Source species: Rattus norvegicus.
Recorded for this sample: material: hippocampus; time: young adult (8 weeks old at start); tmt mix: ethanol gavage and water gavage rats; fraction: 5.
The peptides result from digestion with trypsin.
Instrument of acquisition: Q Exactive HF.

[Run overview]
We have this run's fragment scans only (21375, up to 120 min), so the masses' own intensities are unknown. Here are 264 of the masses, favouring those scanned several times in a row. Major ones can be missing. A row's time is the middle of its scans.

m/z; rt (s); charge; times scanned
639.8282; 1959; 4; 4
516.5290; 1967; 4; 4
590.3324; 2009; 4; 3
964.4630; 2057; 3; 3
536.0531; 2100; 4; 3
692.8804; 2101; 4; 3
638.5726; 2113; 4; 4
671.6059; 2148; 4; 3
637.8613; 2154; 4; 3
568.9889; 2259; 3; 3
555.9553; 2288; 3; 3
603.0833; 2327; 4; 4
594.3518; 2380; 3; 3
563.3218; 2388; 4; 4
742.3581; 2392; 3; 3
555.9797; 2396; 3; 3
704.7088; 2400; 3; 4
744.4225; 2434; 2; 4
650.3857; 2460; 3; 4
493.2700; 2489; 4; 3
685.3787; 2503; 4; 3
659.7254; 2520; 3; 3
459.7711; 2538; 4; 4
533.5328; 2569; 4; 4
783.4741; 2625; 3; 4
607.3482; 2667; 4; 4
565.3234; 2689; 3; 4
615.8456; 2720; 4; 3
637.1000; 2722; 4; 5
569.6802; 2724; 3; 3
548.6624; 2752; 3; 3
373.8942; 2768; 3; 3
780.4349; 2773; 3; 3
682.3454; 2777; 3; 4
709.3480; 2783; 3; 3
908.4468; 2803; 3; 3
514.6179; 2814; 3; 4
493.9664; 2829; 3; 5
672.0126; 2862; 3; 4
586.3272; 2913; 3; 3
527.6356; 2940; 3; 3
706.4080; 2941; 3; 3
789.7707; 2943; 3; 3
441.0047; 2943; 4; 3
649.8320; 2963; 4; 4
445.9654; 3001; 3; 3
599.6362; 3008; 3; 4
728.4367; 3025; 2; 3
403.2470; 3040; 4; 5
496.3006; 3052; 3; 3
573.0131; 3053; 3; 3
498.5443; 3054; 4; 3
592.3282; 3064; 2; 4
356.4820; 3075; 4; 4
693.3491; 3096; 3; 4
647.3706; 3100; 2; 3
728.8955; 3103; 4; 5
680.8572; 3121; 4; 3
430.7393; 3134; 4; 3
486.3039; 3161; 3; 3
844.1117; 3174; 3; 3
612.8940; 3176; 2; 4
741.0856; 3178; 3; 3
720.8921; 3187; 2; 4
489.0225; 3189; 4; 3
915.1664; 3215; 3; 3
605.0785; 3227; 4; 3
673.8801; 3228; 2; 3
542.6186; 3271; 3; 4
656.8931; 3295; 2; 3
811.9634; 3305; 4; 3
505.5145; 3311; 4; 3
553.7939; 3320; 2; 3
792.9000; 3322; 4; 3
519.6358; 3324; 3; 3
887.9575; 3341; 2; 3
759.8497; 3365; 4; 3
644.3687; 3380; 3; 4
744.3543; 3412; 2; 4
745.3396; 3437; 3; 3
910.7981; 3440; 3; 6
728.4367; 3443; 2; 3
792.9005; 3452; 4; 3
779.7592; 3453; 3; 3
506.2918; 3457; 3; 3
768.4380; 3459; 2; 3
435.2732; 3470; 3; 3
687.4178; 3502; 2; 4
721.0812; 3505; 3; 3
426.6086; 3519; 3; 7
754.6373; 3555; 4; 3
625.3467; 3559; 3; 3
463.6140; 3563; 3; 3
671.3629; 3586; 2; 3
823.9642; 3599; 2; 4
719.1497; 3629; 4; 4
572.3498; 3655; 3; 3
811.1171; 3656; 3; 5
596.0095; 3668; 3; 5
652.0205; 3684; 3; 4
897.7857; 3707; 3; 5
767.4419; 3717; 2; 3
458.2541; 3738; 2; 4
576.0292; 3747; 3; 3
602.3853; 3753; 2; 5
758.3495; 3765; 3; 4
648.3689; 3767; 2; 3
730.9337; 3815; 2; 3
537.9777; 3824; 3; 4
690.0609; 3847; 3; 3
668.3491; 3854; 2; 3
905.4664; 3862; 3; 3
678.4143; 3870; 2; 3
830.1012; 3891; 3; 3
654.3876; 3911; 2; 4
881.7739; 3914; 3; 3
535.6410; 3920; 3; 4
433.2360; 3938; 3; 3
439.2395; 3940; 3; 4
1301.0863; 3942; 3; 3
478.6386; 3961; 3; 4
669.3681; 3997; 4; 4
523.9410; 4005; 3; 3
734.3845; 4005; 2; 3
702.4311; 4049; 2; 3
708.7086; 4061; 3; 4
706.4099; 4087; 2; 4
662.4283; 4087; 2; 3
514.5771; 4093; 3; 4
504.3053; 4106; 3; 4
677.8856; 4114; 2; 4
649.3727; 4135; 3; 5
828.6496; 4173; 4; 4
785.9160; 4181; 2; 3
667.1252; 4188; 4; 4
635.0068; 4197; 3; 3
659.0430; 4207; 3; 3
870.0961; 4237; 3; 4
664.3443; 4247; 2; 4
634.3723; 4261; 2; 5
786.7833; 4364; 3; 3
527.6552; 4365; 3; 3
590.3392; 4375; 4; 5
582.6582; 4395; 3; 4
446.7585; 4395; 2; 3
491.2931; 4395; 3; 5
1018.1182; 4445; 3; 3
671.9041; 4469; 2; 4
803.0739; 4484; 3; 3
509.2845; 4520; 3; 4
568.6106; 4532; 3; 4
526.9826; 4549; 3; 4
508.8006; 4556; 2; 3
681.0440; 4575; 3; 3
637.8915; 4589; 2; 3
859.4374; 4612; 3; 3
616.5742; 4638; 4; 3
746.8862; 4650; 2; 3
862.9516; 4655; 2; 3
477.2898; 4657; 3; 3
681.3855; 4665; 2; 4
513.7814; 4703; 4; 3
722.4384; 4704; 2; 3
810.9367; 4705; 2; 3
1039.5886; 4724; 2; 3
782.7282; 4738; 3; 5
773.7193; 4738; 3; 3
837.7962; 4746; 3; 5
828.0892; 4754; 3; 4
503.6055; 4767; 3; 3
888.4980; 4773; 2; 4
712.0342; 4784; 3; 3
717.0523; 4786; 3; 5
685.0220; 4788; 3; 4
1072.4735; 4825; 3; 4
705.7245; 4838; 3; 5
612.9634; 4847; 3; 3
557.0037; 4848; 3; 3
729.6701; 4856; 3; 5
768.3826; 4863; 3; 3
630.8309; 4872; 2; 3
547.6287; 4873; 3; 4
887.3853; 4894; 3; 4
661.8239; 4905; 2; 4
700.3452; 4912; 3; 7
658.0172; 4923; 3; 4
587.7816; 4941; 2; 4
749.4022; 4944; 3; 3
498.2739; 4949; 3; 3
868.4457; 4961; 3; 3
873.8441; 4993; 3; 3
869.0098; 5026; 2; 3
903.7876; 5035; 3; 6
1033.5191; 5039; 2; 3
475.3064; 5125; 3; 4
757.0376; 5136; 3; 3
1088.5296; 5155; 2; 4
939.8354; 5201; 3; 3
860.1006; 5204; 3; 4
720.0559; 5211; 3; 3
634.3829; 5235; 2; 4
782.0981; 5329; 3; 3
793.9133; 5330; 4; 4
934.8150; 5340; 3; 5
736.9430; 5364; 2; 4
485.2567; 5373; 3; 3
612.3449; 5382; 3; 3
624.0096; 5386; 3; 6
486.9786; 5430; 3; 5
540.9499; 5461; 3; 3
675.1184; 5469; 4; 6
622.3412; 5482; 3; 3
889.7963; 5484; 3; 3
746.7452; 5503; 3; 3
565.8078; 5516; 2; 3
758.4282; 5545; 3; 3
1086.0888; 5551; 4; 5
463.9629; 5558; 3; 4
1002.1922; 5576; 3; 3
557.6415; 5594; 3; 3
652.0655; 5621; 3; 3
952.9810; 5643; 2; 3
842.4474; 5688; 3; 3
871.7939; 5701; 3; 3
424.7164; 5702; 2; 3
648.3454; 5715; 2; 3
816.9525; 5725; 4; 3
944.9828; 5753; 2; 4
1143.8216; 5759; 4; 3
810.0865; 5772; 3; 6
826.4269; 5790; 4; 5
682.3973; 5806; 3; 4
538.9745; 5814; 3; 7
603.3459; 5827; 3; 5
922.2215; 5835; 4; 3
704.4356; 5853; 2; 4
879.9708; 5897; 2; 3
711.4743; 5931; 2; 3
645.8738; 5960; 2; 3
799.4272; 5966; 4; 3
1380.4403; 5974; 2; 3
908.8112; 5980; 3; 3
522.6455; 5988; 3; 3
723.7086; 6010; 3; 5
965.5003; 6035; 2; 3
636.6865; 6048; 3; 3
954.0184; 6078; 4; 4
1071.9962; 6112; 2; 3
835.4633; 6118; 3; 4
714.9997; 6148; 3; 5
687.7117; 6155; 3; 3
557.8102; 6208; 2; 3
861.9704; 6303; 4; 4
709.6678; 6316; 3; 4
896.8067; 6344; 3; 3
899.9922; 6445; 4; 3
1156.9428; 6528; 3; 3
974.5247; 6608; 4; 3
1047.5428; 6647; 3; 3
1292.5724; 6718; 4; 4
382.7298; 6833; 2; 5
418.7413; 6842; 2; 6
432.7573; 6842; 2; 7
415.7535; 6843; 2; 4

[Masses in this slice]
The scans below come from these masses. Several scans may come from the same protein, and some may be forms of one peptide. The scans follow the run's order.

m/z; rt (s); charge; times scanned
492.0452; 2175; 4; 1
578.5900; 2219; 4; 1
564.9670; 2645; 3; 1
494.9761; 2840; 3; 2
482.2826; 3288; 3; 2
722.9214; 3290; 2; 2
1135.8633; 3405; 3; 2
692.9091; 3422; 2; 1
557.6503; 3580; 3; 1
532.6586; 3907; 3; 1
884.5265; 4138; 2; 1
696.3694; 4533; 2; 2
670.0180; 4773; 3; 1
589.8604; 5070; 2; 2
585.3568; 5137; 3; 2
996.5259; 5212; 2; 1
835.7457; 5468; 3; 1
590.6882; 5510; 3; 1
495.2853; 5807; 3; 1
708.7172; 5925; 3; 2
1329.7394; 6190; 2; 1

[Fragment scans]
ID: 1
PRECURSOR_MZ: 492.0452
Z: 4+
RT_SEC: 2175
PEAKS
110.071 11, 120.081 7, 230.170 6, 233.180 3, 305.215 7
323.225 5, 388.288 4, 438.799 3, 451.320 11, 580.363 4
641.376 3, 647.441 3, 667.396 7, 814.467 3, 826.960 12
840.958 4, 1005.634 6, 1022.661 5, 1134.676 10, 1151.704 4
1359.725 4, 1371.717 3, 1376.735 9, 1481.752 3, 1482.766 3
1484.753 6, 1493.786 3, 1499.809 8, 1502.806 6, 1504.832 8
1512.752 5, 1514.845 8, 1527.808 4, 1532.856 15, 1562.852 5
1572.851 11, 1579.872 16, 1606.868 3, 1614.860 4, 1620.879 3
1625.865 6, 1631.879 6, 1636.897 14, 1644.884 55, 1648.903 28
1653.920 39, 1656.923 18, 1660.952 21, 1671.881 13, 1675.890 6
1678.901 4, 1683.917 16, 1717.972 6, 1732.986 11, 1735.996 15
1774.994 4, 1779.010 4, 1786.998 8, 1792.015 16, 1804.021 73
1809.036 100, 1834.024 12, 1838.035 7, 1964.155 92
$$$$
Interpretation: [TMTpro]-RK[TMTpro]EEFSEK[TMTpro] 90%
Assignments:
- y1, 451.32
- b4-NH3, 1134.68
- b7, 1514.85
- y3, 667.40
- imm(F), 120.08
- cleaved tag, 305.22
- b3-NH3, 1005.63
- b3, 1022.66
- y2, 580.36
- b4, 1151.70
- b2-NH3²⁺, 438.80
- y4, 814.47
- b5-NH3²⁺, 641.38

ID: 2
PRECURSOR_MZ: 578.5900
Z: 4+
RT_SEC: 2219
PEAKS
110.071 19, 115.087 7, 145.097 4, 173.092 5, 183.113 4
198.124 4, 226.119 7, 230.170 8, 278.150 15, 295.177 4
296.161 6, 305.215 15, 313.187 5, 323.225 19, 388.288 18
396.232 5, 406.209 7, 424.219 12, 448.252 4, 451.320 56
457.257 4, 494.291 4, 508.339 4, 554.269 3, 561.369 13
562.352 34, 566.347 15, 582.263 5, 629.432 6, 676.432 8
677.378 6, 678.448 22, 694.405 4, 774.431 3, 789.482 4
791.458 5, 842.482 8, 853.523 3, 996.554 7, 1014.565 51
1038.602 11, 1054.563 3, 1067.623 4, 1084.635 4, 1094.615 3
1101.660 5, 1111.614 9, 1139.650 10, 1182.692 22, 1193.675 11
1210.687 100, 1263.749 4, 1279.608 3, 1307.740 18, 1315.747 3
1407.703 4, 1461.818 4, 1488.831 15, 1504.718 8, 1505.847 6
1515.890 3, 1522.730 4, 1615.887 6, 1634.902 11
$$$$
Interpretation: ATGQSHK[TMTpro]PVPPTQVQK[TMTpro] 99%
Assignments:
- b9, 1210.69
- y1, 451.32
- b7, 1014.57
- y2-NH3, 562.35
- a9, 1182.69
- y3, 678.45
- imm(H), 110.07
- b10, 1307.74
- cleaved tag, 305.22
- int PPT-H2O, 278.15
- y2-H2O, 561.37
- int PPTQ, 424.22
- b8, 1111.61
- b7-H2O, 996.55
- int PPT, 296.16
- int K[TMTpro]PV, 629.43
- b13-H2O, 1615.89
- b12, 1505.85
- b2, 173.09
- b6, 582.26
- y7, 1101.66
- y6-NH3²⁺, 494.29
- y4-NH3, 789.48
- a2, 145.10
- y7-NH3, 1084.64
- a6, 554.27

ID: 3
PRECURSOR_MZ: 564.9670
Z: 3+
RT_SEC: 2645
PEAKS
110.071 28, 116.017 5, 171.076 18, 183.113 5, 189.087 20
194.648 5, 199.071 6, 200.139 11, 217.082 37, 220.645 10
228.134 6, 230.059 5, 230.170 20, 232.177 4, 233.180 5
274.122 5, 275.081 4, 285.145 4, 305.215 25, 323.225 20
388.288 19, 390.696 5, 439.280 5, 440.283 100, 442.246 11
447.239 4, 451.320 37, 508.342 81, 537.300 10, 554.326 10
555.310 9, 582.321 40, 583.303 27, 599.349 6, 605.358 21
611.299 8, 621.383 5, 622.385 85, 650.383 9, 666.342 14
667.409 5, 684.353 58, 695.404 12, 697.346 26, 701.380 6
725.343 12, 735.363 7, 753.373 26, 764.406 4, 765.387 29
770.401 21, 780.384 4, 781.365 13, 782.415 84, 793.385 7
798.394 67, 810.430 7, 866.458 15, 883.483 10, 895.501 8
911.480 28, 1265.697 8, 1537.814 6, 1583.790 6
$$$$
Interpretation: [TMTpro]-TDYNLC[Carbamidomethyl]NGK[TMTpro] 99%
Assignments:
- y3, 622.39
- y4, 782.42
- y2, 508.34
- b4, 798.39
- b3, 684.35
- y1, 451.32
- y4-NH3, 765.39
- b5, 911.48
- cleaved tag, 305.22
- a4, 770.40
- y3-NH3, 605.36
- b3-H2O, 666.34
- b4-NH3, 781.37
- int NL-CO, 200.14
- a5, 883.48
- y5, 895.50
- int NL, 228.13
- int LC[Carbamidomethyl], 274.12
- b4-H2O, 780.38
- y4-H2O, 764.41
- int C[Carbamidomethyl]N, 275.08

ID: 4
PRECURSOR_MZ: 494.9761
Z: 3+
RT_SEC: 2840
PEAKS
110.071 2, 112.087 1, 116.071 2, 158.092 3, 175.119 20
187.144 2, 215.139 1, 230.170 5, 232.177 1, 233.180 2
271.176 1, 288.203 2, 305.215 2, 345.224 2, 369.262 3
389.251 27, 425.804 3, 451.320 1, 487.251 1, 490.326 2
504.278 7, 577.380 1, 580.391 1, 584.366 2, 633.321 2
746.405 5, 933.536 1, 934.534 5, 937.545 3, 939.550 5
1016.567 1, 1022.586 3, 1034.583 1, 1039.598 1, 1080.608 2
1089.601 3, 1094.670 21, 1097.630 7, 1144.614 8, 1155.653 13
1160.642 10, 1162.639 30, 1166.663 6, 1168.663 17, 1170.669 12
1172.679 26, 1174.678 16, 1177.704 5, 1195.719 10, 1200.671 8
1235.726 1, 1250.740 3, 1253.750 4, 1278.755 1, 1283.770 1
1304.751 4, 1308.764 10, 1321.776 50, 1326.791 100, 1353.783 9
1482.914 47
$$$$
Interpretation: [TMTpro]-K[TMTpro]LEDTIR 99%
Assignments:
- p, 1482.91
- y3, 389.25
- b4, 1094.67
- y1, 175.12
- b5, 1195.72
- y4, 504.28
- b5-H2O, 1177.70
- y6, 746.41
- b1²⁺, 369.26
- y1-NH3, 158.09
- b2²⁺, 425.80
- b3²⁺, 490.33
- y2, 288.20
- y5, 633.32
- cleaved tag, 305.22
- y2-NH3, 271.18
- y4-NH3, 487.25
- imm(R-NH3), 112.09

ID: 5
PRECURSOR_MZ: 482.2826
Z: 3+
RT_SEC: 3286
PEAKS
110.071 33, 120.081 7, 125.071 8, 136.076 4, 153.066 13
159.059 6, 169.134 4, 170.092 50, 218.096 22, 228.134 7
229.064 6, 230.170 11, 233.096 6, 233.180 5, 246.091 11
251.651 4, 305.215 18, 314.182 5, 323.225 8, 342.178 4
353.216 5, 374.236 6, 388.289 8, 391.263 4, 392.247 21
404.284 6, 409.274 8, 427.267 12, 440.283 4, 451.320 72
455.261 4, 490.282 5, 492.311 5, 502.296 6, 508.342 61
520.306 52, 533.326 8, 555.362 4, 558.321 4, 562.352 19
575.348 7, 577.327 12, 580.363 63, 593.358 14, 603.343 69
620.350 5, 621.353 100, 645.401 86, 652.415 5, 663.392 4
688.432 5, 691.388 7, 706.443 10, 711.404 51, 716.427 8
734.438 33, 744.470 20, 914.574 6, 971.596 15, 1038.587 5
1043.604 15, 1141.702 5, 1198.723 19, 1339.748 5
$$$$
Interpretation: [TMTpro]-SQTLMEK[TMTpro] 99%
Assignments:
- b3, 621.35
- y1, 451.32
- b3-H2O, 603.34
- y2, 580.36
- b2, 520.31
- y3, 711.40
- b4, 734.44
- b1, 392.25
- y2-H2O, 562.35
- cleaved tag, 305.22
- a3, 593.36
- a4, 706.44
- b4-H2O, 716.43
- b2-H2O, 502.30
- a2, 492.31

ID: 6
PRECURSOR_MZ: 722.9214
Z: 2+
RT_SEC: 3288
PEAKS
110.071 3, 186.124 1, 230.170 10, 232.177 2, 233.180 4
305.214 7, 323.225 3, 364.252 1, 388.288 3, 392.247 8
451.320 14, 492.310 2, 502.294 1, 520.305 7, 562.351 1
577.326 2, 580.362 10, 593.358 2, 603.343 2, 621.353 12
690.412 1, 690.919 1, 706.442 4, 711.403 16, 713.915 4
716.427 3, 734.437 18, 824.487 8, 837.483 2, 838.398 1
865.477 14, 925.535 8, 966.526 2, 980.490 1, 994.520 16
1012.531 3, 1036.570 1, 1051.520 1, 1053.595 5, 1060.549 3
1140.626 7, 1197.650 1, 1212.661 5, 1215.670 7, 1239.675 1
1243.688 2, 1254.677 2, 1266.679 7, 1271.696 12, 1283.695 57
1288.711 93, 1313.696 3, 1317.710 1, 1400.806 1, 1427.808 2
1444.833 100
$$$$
Same neutral mass as scan 5, in a different charge state and at about the same time. Shared peaks include scan 5's b1, b2, b3, b4, y1, y2 and y3.
Interpretation: [TMTpro]-SQTLMEK[TMTpro] 99%
Assignments:
- p, 1444.83
- b4, 734.44
- b6, 994.52
- y3, 711.40
- b5, 865.48
- y1, 451.32
- b3, 621.35
- y2, 580.36
- y5, 925.54
- b1, 392.25
- y4, 824.49
- cleaved tag, 305.21
- b2, 520.31
- y6, 1053.60
- p-H2O²⁺, 713.92
- a4, 706.44
- b4-H2O, 716.43
- b3-H2O, 603.34
- a3, 593.36
- a5, 837.48
- a6, 966.53
- a2, 492.31
- a1, 364.25
- y6-NH3, 1036.57
- b2-H2O, 502.29
- y2-H2O, 562.35

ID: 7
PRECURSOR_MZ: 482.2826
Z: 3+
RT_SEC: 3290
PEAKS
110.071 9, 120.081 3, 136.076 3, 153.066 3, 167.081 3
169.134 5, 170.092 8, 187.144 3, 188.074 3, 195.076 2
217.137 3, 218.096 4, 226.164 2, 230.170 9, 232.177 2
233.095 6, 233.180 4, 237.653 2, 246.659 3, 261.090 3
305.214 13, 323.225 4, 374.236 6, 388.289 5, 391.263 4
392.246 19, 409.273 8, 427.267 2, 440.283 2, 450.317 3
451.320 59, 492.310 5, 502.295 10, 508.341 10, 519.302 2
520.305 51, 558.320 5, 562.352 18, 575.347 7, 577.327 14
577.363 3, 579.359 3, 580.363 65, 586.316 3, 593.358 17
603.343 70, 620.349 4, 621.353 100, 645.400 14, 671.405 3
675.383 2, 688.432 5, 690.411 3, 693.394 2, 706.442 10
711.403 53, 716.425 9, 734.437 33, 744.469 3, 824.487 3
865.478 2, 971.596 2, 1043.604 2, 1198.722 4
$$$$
Same precursor as scan 5 and at about the same time. Shared peaks include scan 5's b1, b2, b3, b4, y1, y2 and y3.
Interpretation: [TMTpro]-SQTLMEK[TMTpro] 99%
Assignments:
- b3, 621.35
- b3-H2O, 603.34
- y2, 580.36
- y1, 451.32
- y3, 711.40
- b2, 520.31
- b4, 734.44
- b1, 392.25
- y2-H2O, 562.35
- a3, 593.36
- cleaved tag, 305.21
- b2-H2O, 502.30
- a4, 706.44
- b4-H2O, 716.43
- int ME-CO, 233.10
- a2, 492.31
- int ME, 261.09
- y4, 824.49
- y1²⁺, 226.16
- b5, 865.48
- y3-H2O, 693.39

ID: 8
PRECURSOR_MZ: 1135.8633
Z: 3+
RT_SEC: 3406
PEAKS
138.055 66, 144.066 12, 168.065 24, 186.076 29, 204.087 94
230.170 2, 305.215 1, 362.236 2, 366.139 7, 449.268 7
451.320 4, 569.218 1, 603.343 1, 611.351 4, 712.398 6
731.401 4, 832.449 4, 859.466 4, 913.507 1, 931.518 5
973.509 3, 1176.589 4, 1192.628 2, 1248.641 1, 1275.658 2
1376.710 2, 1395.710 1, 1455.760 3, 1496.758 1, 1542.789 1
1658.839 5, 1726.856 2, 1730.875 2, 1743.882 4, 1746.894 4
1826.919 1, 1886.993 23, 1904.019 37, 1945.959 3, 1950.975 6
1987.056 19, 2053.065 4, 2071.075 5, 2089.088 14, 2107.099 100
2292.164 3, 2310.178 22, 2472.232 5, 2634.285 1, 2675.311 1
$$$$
Interpretation: [TMTpro]-GSPGQTVN[Glycan:HexNAc5Hex3]FTC[Carbamidomethyl]K[TMTpro] 90%
Assignments:
- Y1, 2107.10
- oxonium HexNAc, 204.09
- oxonium HexNAc fragment, 138.06
- Y0, 1904.02
- oxonium HexNAc-H2O, 186.08
- oxonium HexNAc-2H2O, 168.07
- Y2, 2310.18
- oxonium HexNAc fragment, 144.07
- oxonium HexHexNAc, 366.14
- b2, 449.27
- y3, 712.40
- b7, 931.52
- Y3, 2472.23
- y4, 859.47
- y2, 611.35
- b5, 731.40
- b6, 832.45
- y1, 451.32
- y10, 1455.76
- y5, 973.51
- b9, 1192.63
- b10-H2O, 1275.66
- b1, 362.24
- cleaved tag, 305.22
- Y4, 2634.29
- b7-H2O, 913.51
- b4, 603.34
- y11, 1542.79

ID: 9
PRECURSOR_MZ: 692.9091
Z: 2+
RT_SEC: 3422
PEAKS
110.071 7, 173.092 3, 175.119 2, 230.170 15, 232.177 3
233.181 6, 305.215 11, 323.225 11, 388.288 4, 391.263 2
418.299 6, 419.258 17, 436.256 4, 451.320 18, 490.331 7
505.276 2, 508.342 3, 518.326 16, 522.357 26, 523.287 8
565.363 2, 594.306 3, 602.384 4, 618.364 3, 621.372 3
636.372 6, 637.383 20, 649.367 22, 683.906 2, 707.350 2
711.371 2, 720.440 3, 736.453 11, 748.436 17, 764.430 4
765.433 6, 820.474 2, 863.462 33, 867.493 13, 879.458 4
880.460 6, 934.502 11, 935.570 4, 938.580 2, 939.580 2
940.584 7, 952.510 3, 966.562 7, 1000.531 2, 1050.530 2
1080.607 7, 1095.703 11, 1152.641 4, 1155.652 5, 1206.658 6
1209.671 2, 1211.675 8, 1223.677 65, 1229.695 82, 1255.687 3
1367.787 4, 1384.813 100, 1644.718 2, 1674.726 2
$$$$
Interpretation: [TMTpro]-NVMVDAK[TMTpro] 99%
Assignments:
- p, 1384.81
- b5, 863.46
- y2, 522.36
- b3, 649.37
- y3, 637.38
- y1, 451.32
- b1, 419.26
- b4, 748.44
- b2, 518.33
- y5, 867.49
- y4, 736.45
- cleaved tag, 305.22
- b6, 934.50
- a2, 490.33
- y6, 966.56
- a3, 621.37
- a4, 720.44
- a1, 391.26
- p-H2O²⁺, 683.91

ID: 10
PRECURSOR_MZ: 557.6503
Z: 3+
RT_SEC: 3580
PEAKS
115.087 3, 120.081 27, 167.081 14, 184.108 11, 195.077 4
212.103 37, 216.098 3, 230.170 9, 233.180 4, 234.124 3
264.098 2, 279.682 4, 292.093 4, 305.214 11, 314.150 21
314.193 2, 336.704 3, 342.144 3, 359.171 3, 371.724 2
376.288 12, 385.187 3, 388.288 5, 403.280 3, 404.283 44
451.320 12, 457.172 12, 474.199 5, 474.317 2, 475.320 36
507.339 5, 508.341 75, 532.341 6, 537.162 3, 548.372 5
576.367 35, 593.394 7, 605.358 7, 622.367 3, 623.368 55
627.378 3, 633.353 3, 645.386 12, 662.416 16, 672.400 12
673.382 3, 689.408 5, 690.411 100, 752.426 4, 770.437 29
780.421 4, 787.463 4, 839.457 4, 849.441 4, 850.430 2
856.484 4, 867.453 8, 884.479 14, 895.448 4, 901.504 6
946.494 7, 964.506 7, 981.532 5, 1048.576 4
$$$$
Interpretation: [TMTpro]-VATNPNFDGK[TMTpro] 99%
Assignments:
- b4, 690.41
- y2, 508.34
- y3, 623.37
- b1, 404.28
- int NP, 212.10
- b2, 475.32
- b3, 576.37
- y4, 770.44
- imm(F), 120.08
- a4, 662.42
- y5, 884.48
- a1, 376.29
- b4-H2O, 672.40
- y1, 451.32
- cleaved tag, 305.21
- int NP-CO, 184.11
- y5-NH3, 867.45
- y3-H2O, 605.36
- y6-NH3, 964.51
- b6, 901.50
- int PNFD, 474.20
- a3, 548.37
- y6, 981.53
- b5, 787.46
- y4-H2O, 752.43
- b7, 1048.58
- int PNF, 359.17
- int TN, 216.10
- b4-NH3, 673.38

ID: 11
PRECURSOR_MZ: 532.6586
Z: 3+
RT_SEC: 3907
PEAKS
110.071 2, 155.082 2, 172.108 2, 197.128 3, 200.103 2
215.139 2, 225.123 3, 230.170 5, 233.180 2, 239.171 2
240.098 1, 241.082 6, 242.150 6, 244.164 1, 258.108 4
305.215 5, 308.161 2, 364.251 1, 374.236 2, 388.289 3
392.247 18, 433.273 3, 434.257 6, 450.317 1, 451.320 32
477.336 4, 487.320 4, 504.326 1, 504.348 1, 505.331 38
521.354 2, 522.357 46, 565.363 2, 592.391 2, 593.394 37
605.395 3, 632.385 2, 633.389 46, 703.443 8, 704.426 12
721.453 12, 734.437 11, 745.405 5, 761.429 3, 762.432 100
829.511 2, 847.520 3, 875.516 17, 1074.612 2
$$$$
Interpretation: [TMTpro]-SIQELQAAK[TMTpro] 99%
Assignments:
- b4, 762.43
- b3, 633.39
- y2, 522.36
- b2, 505.33
- y3, 593.39
- y1, 451.32
- b1, 392.25
- b5, 875.52
- y4-NH3, 704.43
- y4, 721.45
- a4, 734.44
- y4-H2O, 703.44
- int IQ, 242.15
- cleaved tag, 305.22
- b4-NH3, 745.41
- a2, 477.34
- int QE, 258.11
- b2-H2O, 487.32
- a5, 847.52
- a3, 605.40
- b7, 1074.61
- int QA, 200.10
- int QA-CO, 172.11
- int QE-H2O, 240.10
- y2-H2O, 504.35
- a1, 364.25

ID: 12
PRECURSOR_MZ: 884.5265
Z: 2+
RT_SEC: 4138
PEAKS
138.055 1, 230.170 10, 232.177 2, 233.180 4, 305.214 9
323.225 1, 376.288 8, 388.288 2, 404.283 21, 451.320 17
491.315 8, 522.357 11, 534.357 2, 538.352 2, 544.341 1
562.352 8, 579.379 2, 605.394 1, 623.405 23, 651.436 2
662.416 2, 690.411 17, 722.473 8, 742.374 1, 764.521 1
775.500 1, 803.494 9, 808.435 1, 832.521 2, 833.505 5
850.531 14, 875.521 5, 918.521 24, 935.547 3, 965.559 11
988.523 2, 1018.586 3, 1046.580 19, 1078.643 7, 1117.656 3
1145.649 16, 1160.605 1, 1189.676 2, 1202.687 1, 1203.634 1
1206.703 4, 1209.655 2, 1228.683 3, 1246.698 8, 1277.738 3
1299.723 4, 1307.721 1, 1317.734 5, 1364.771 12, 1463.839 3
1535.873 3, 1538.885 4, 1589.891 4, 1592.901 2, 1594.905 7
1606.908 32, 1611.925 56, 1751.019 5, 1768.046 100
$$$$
Interpretation: [TMTpro]-VSAQLDQVTAK[TMTpro] 99%
Assignments:
- p, 1768.05
- b6, 918.52
- y3, 623.41
- b1, 404.28
- b7, 1046.58
- y1, 451.32
- b4, 690.41
- b8, 1145.65
- y5, 850.53
- y10, 1364.77
- y2, 522.36
- y6, 965.56
- b5, 803.49
- cleaved tag, 305.21
- b3, 562.35
- b2, 491.32
- y4, 722.47
- b9, 1246.70
- a1, 376.29
- y7, 1078.64
- p-H2O²⁺, 875.52
- b10, 1317.73
- y5-NH3, 833.51
- b10-H2O, 1299.72
- y8, 1206.70
- b9-H2O, 1228.68
- y9, 1277.74
- a7, 1018.59
- a8, 1117.66
- a4, 662.42
- a3, 534.36
- y5-H2O, 832.52
- y8-NH3, 1189.68
- a5, 775.50
- b3-H2O, 544.34
- y3-H2O, 605.39

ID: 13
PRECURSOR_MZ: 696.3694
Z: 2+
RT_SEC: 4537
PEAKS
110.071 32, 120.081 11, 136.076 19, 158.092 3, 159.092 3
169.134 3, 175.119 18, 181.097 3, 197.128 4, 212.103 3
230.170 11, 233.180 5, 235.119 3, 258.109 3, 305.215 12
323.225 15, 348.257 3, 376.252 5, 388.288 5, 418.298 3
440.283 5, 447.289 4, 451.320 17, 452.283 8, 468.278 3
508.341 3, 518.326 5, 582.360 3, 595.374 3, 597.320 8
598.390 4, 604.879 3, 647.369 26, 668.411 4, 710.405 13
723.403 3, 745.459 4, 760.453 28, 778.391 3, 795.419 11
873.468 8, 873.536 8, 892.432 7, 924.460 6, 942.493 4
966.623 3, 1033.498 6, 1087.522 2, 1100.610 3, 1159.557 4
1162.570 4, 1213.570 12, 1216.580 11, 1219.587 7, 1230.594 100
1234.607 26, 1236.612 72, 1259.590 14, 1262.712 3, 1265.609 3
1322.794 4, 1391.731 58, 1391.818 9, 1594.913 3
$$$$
Interpretation: [TMTpro]-YELYC[Carbamidomethyl]LAR 99%
Assignments:
- p, 1391.73
- imm(Y), 136.08
- y1, 175.12
- b3, 710.41
- cleaved tag, 305.22
- y6, 795.42
- b2, 597.32
- b4, 873.47
- b5, 1033.50
- y7, 924.46
- a1, 440.28
- y1-NH3, 158.09
- y6-NH3, 778.39
- b1, 468.28

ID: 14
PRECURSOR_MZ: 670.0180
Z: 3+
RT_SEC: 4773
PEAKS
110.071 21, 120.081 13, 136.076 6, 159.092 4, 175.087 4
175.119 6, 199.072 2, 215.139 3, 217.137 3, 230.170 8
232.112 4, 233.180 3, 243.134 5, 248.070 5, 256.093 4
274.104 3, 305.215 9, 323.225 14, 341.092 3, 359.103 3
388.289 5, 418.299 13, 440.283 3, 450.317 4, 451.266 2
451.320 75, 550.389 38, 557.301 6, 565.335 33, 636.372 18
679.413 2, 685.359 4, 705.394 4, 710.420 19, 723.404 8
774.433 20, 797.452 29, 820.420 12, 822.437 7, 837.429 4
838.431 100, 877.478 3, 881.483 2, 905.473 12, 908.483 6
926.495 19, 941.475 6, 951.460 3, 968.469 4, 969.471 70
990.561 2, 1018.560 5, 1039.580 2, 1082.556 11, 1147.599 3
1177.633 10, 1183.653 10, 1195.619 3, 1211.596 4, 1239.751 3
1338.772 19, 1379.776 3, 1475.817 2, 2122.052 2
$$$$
Interpretation: [TMTpro]-LM[Oxidation]ASDMIESC[Carbamidomethyl]VK[TMTpro] 99%
Assignments:
- b5, 838.43
- y1, 451.32
- b6, 969.47
- y2, 550.39
- b2, 565.34
- y4, 797.45
- b5-CH4SO, 774.43
- y3, 710.42
- y5, 926.50
- b3, 636.37
- b1, 418.30
- b6-CH4SO, 905.47
- b5-H2O, 820.42
- b7, 1082.56
- cleaved tag, 305.22
- b4, 723.40
- y5-H2O, 908.48
- a6, 941.48
- int IE, 243.13
- int SC[Carbamidomethyl], 248.07
- b7-CH4SO, 1018.56
- int ASD-H2O, 256.09
- b4-H2O, 705.39
- b8, 1211.60
- b8-CH4SO, 1147.60
- b6-H2O, 951.46
- int ASD, 274.10
- int IE-CO, 215.14
- y6, 1039.58

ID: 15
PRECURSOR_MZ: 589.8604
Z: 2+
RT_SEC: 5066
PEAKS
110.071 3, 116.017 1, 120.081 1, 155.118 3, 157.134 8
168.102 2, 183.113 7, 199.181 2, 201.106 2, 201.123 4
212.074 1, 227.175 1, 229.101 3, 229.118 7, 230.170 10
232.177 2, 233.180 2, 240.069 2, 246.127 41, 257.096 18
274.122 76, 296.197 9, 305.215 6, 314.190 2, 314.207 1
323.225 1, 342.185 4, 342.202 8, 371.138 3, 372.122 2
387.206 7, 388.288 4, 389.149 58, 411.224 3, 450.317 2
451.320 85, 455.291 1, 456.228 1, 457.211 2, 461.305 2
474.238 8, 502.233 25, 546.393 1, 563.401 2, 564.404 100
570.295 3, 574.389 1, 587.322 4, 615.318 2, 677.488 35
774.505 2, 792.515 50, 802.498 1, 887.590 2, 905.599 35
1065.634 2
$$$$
Interpretation: no confident match

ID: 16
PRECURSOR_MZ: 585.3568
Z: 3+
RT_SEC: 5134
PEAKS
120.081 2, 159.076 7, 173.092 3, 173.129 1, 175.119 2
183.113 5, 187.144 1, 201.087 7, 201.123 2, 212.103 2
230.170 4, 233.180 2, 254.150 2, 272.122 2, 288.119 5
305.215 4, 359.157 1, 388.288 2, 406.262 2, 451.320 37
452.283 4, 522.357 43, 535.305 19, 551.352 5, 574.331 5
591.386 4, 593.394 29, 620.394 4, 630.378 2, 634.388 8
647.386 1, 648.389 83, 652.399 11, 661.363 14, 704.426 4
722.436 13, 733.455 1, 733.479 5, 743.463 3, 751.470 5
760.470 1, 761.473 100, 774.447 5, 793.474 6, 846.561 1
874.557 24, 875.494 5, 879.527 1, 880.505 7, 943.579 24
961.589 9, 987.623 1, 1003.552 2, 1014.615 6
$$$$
Interpretation: [TMTpro]-TELLLSAEAAK[TMTpro] 99%
Assignments:
- b4, 761.47
- b3, 648.39
- y2, 522.36
- y1, 451.32
- y3, 593.39
- b6-H2O, 943.58
- b5, 874.56
- b2, 535.31
- y4, 722.44
- b6, 961.59
- int AE, 201.09
- y6, 880.51
- int SA, 159.08
- b7-H2O, 1014.62
- y5, 793.47
- int LS-H2O, 183.11
- int SAE, 288.12
- a4, 733.48
- a3, 620.39
- cleaved tag, 305.22
- y4-H2O, 704.43
- int AE-CO, 173.09
- b4-H2O, 743.46
- int LS, 201.12
- int AEA, 272.12
- b1, 406.26
- b3-H2O, 630.38
- int LS-CO, 173.13
- int SAEA, 359.16
- a5, 846.56

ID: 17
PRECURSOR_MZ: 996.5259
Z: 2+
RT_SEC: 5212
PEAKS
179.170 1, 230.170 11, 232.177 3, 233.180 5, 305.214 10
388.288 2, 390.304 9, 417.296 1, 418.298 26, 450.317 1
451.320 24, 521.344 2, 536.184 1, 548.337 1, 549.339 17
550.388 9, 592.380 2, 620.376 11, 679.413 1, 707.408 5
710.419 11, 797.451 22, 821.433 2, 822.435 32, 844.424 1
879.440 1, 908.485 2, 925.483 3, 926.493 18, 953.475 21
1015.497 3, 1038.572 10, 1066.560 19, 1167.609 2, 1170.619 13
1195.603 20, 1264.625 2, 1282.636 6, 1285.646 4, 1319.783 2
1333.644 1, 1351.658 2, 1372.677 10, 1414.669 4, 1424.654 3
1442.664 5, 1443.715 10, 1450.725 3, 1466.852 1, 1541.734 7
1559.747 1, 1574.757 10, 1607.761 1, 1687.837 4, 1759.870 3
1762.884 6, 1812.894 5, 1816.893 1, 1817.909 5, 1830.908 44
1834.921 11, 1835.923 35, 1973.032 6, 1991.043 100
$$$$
Relative to scan 14, the neutral mass is about 15.99 Da lighter. The peaks in common include that scan's b1, y1, y2, y3, y4 and y5. Shifted by that mass: that scan's b2 to 549.34, b3 to 620.38, b4 to 707.41, b5 to 822.44, b6 to 953.48.
Interpretation: [TMTpro]-LMASDMIESC[Carbamidomethyl]VK[TMTpro] 99%
Assignments:
- b5, 822.44
- b1, 418.30
- y1, 451.32
- y4, 797.45
- b6, 953.48
- b8, 1195.60
- b7, 1066.56
- y5, 926.49
- b2, 549.34
- y7, 1170.62
- y3, 710.42
- b3, 620.38
- y11, 1574.76
- a7, 1038.57
- cleaved tag, 305.21
- y10, 1443.72
- y9, 1372.68
- y2, 550.39
- a1, 390.30
- b11, 1541.73
- b9, 1282.64
- b4, 707.41
- b10, 1442.66
- y8, 1285.65
- a10, 1414.67
- a6, 925.48
- b10-H2O, 1424.65
- y5-H2O, 908.49
- a2, 521.34
- b9-H2O, 1264.63
- a3, 592.38
- a8, 1167.61
- a4, 679.41

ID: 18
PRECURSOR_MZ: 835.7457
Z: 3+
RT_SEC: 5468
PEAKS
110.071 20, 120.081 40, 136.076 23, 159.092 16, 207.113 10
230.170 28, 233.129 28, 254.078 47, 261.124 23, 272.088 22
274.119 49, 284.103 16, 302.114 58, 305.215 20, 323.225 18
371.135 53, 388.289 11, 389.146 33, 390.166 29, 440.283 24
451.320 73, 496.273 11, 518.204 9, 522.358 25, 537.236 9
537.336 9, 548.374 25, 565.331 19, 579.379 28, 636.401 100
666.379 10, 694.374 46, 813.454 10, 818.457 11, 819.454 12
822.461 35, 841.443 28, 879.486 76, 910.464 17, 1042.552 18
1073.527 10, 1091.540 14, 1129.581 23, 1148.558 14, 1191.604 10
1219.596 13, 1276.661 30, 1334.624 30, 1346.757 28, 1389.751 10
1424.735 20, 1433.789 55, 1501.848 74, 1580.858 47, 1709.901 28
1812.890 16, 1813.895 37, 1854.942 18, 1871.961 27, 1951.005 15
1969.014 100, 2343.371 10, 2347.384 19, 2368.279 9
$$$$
Interpretation: [TMTpro]-DWSFPYEFSYGADGGAK[TMTpro] 99%
Assignments:
- y4, 636.40
- y7, 879.49
- y1, 451.32
- imm(F), 120.08
- y6, 822.46
- y10, 1276.66
- int PYE, 390.17
- y3, 579.38
- y2, 522.36
- imm(Y), 136.08
- y9, 1129.58
- cleaved tag, 305.22
- y8, 1042.55
- imm(W), 159.09
- y14, 1812.89
- int FPYE, 537.24

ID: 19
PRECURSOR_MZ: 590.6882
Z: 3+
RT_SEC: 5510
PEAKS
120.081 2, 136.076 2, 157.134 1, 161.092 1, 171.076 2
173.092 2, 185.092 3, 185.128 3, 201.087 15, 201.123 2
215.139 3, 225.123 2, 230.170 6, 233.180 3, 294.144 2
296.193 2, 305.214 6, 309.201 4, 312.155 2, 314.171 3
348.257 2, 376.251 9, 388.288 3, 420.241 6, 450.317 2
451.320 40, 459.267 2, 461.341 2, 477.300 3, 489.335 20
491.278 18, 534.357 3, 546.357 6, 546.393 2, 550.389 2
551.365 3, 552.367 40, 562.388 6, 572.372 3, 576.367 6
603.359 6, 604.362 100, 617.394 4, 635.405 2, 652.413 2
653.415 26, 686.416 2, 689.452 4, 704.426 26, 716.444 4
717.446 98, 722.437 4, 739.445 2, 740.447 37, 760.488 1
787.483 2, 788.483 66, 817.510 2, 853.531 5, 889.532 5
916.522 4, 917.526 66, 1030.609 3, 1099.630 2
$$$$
Interpretation: [TMTpro]-DALLAELSTTK[TMTpro] 99%
Assignments:
- b3, 604.36
- b4, 717.45
- b6, 917.53
- b5, 788.48
- y1, 451.32
- y2, 552.37
- y4, 740.45
- y3, 653.42
- b2, 491.28
- int AE, 201.09
- b1, 420.24
- cleaved tag, 305.21
- a3, 576.37
- y5, 853.53
- a6, 889.53
- a4, 689.45
- y4-H2O, 722.44
- int LAE, 314.17
- b7, 1030.61
- int AL, 185.13
- y2-H2O, 534.36
- int LS, 201.12
- y3-H2O, 635.41
- int AE-CO, 173.09
- b8-H2O, 1099.63
- a5, 760.49
- int AL-CO, 157.13

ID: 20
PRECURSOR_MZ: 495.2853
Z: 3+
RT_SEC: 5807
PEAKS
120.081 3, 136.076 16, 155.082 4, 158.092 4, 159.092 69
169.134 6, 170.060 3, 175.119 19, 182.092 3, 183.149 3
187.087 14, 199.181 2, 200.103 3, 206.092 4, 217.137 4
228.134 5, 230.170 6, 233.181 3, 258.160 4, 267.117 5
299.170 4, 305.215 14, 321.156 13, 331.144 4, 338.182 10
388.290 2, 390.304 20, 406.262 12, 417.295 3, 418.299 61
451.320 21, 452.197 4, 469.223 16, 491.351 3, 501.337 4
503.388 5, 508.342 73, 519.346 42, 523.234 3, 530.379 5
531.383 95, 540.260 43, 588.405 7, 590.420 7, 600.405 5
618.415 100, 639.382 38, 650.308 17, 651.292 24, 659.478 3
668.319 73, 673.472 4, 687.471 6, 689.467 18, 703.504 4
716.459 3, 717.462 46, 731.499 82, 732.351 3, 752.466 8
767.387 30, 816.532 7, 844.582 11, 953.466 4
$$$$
Interpretation: [TMTpro]-ILWVQAMYR 99%
Assignments:
- b2, 531.38
- y5, 668.32
- imm(W), 159.09
- b1, 418.30
- b3, 717.46
- y4, 540.26
- y6, 767.39
- y5-NH3, 651.29
- a1, 390.30
- y1, 175.12
- a3, 689.47
- imm(Y), 136.08
- y3, 469.22
- cleaved tag, 305.22
- y2-NH3, 321.16
- y2, 338.18
- b4, 816.53
- int VQ, 228.13
- a2, 503.39
- int VQA, 299.17
- y7, 953.47
- y3-NH3, 452.20
- y1-NH3, 158.09
- int QAM, 331.14
- int QA, 200.10
- y4-NH3, 523.23

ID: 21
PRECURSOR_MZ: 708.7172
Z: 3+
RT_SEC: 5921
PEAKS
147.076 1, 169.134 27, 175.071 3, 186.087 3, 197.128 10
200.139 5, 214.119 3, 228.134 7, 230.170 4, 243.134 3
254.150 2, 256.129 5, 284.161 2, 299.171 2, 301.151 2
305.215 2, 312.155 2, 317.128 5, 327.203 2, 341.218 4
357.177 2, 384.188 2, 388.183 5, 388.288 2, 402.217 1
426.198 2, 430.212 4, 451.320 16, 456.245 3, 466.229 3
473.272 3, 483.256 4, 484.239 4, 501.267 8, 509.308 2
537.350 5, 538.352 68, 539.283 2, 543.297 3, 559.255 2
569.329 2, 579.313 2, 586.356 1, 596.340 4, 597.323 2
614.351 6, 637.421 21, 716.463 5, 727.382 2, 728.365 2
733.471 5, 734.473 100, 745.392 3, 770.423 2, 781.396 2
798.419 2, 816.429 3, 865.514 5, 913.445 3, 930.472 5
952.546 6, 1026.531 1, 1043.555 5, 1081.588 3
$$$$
Interpretation: SSVNLLMANLESMPVSK[TMTpro] 99%
Assignments:
- y4, 734.47
- y2, 538.35
- int PV-CO, 169.13
- y3, 637.42
- y1, 451.32
- int PV, 197.13
- b5, 501.27
- int NL, 228.13
- y6, 952.55
- b6, 614.35
- b10, 1043.56
- y5, 865.51
- b4, 388.18
- b3-H2O, 256.13
- int NL-CO, 200.14
- int MAN, 317.13
- y4-H2O, 716.46
- b9, 930.47
- int NLL, 341.22
- b5-NH3, 484.24
- b6-H2O, 596.34
- b5-H2O, 483.26
- int LMAN, 430.21
- b7, 745.39
- int VN, 214.12
- b9-NH3, 913.45
- int LE, 243.13
- int AN, 186.09
- b8, 816.43
- y7, 1081.59
- b2, 175.07
- a5, 473.27
- b6-NH3, 597.32
- cleaved tag, 305.22
- int ANL, 299.17
- b7-H2O, 727.38
- int PVS, 284.16
- b8-H2O, 798.42
- int VNL, 327.20
- b7-NH3, 728.37
- int NLE, 357.18
- int SVN, 301.15
- a6, 586.36
- b10-NH3, 1026.53
- a2, 147.08

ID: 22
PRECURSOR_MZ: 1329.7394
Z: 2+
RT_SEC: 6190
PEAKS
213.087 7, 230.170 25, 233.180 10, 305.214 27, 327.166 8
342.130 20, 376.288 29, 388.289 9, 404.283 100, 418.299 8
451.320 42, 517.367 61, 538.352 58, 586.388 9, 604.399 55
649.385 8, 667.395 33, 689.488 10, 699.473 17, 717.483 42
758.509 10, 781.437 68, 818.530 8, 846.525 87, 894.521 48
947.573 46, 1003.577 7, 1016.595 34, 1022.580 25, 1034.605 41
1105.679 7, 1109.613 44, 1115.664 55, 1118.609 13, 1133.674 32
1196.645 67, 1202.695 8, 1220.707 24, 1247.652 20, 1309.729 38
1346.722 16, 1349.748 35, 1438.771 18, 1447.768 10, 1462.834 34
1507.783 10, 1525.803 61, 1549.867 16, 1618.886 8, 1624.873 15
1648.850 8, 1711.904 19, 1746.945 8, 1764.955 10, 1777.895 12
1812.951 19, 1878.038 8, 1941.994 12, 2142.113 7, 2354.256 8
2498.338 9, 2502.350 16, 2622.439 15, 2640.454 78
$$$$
Interpretation: [TMTpro]-VLSLETSVSELSSQLNESK[TMTpro] 99%
Assignments:
- b1, 404.28
- b5, 846.53
- y4, 781.44
- y8, 1196.65
- b2, 517.37
- y11, 1525.80
- y2, 538.35
- b3, 604.40
- b8-H2O, 1115.66
- y5, 894.52
- b6, 947.57
- y7, 1109.61
- y1, 451.32
- b4, 717.48
- b7, 1034.61
- y9, 1309.73
- b10, 1349.75
- b11, 1462.83
- b7-H2O, 1016.60
- y3, 667.40
- b8, 1133.67
- a1, 376.29
- cleaved tag, 305.21
- y6, 1022.58
- b9, 1220.71
- y14, 1812.95
- y13, 1711.90
- y10, 1438.77
- b4-H2O, 699.47
- b12, 1549.87
- y12, 1624.87
- y15, 1941.99
- a4, 689.49
- y11-H2O, 1507.78
- b14, 1764.96
- b3-H2O, 586.39
- b13-H2O, 1618.89
- b9-H2O, 1202.70
- b15, 1878.04
- y3-H2O, 649.39
- b14-H2O, 1746.95
- a5, 818.53
- a8, 1105.68
- y17, 2142.11

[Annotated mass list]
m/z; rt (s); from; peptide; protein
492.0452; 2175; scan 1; [TMTpro]-RK[TMTpro]EEFSEK[TMTpro]; Eea1
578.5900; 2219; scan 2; ATGQSHK[TMTpro]PVPPTQVQK[TMTpro]; Cadps
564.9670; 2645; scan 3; [TMTpro]-TDYNLC[Carbamidomethyl]NGK[TMTpro]; Cadps
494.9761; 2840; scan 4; [TMTpro]-K[TMTpro]LEDTIR; Cadps
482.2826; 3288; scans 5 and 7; [TMTpro]-SQTLMEK[TMTpro]; Eea1
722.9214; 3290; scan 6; [TMTpro]-SQTLMEK[TMTpro]; Eea1
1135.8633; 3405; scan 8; [TMTpro]-GSPGQTVN[Glycan:HexNAc5Hex3]FTC[Carbamidomethyl]K[TMTpro]; Sirpa
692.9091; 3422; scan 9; [TMTpro]-NVMVDAK[TMTpro]; Cadps
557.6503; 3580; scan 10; [TMTpro]-VATNPNFDGK[TMTpro]; Atl1
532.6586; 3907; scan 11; [TMTpro]-SIQELQAAK[TMTpro]; Eea1
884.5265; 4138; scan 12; [TMTpro]-VSAQLDQVTAK[TMTpro]; Eea1
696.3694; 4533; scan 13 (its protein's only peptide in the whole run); [TMTpro]-YELYC[Carbamidomethyl]LAR; Kti12 (rests on one peptide)
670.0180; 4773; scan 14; [TMTpro]-LM[Oxidation]ASDMIESC[Carbamidomethyl]VK[TMTpro]; Cadps
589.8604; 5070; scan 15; not assigned; -
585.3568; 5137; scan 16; [TMTpro]-TELLLSAEAAK[TMTpro]; Eea1
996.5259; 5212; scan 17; [TMTpro]-LMASDMIESC[Carbamidomethyl]VK[TMTpro]; Cadps
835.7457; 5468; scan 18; [TMTpro]-DWSFPYEFSYGADGGAK[TMTpro]; Atl1
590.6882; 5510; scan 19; [TMTpro]-DALLAELSTTK[TMTpro]; Eea1
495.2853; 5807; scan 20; [TMTpro]-ILWVQAMYR; Cadps
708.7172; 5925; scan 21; SSVNLLMANLESMPVSK[TMTpro]; Cadps
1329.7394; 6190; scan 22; [TMTpro]-VLSLETSVSELSSQLNESK[TMTpro]; Eea1

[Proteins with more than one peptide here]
- Scans 1, 5, 6, 7, 11, 12, 16, 19 and 22: 7 peptides of Early endosome antigen 1 (Eea1, A0A8I6AIN6). These scans cover residues 451-457, 763-781, 795-805, 833-843, 996-1006, 1223-1231 and 1354-1361 of its 1558 residues.
- Scans 2, 3, 4, 9, 14, 17, 20 and 21: 7 peptides of Calcium-dependent secretion activator 1 (Cadps, Q62717). These scans cover residues 343-359, 611-635, 870-876, 945-953, 1034-1045 and 1075-1081 of its 1289 residues.
- Scans 10 and 18: 2 peptides of Atlastin-1 (Atl1, Q6PST4). These scans cover residues 218-234 and 276-285 of its 558 residues.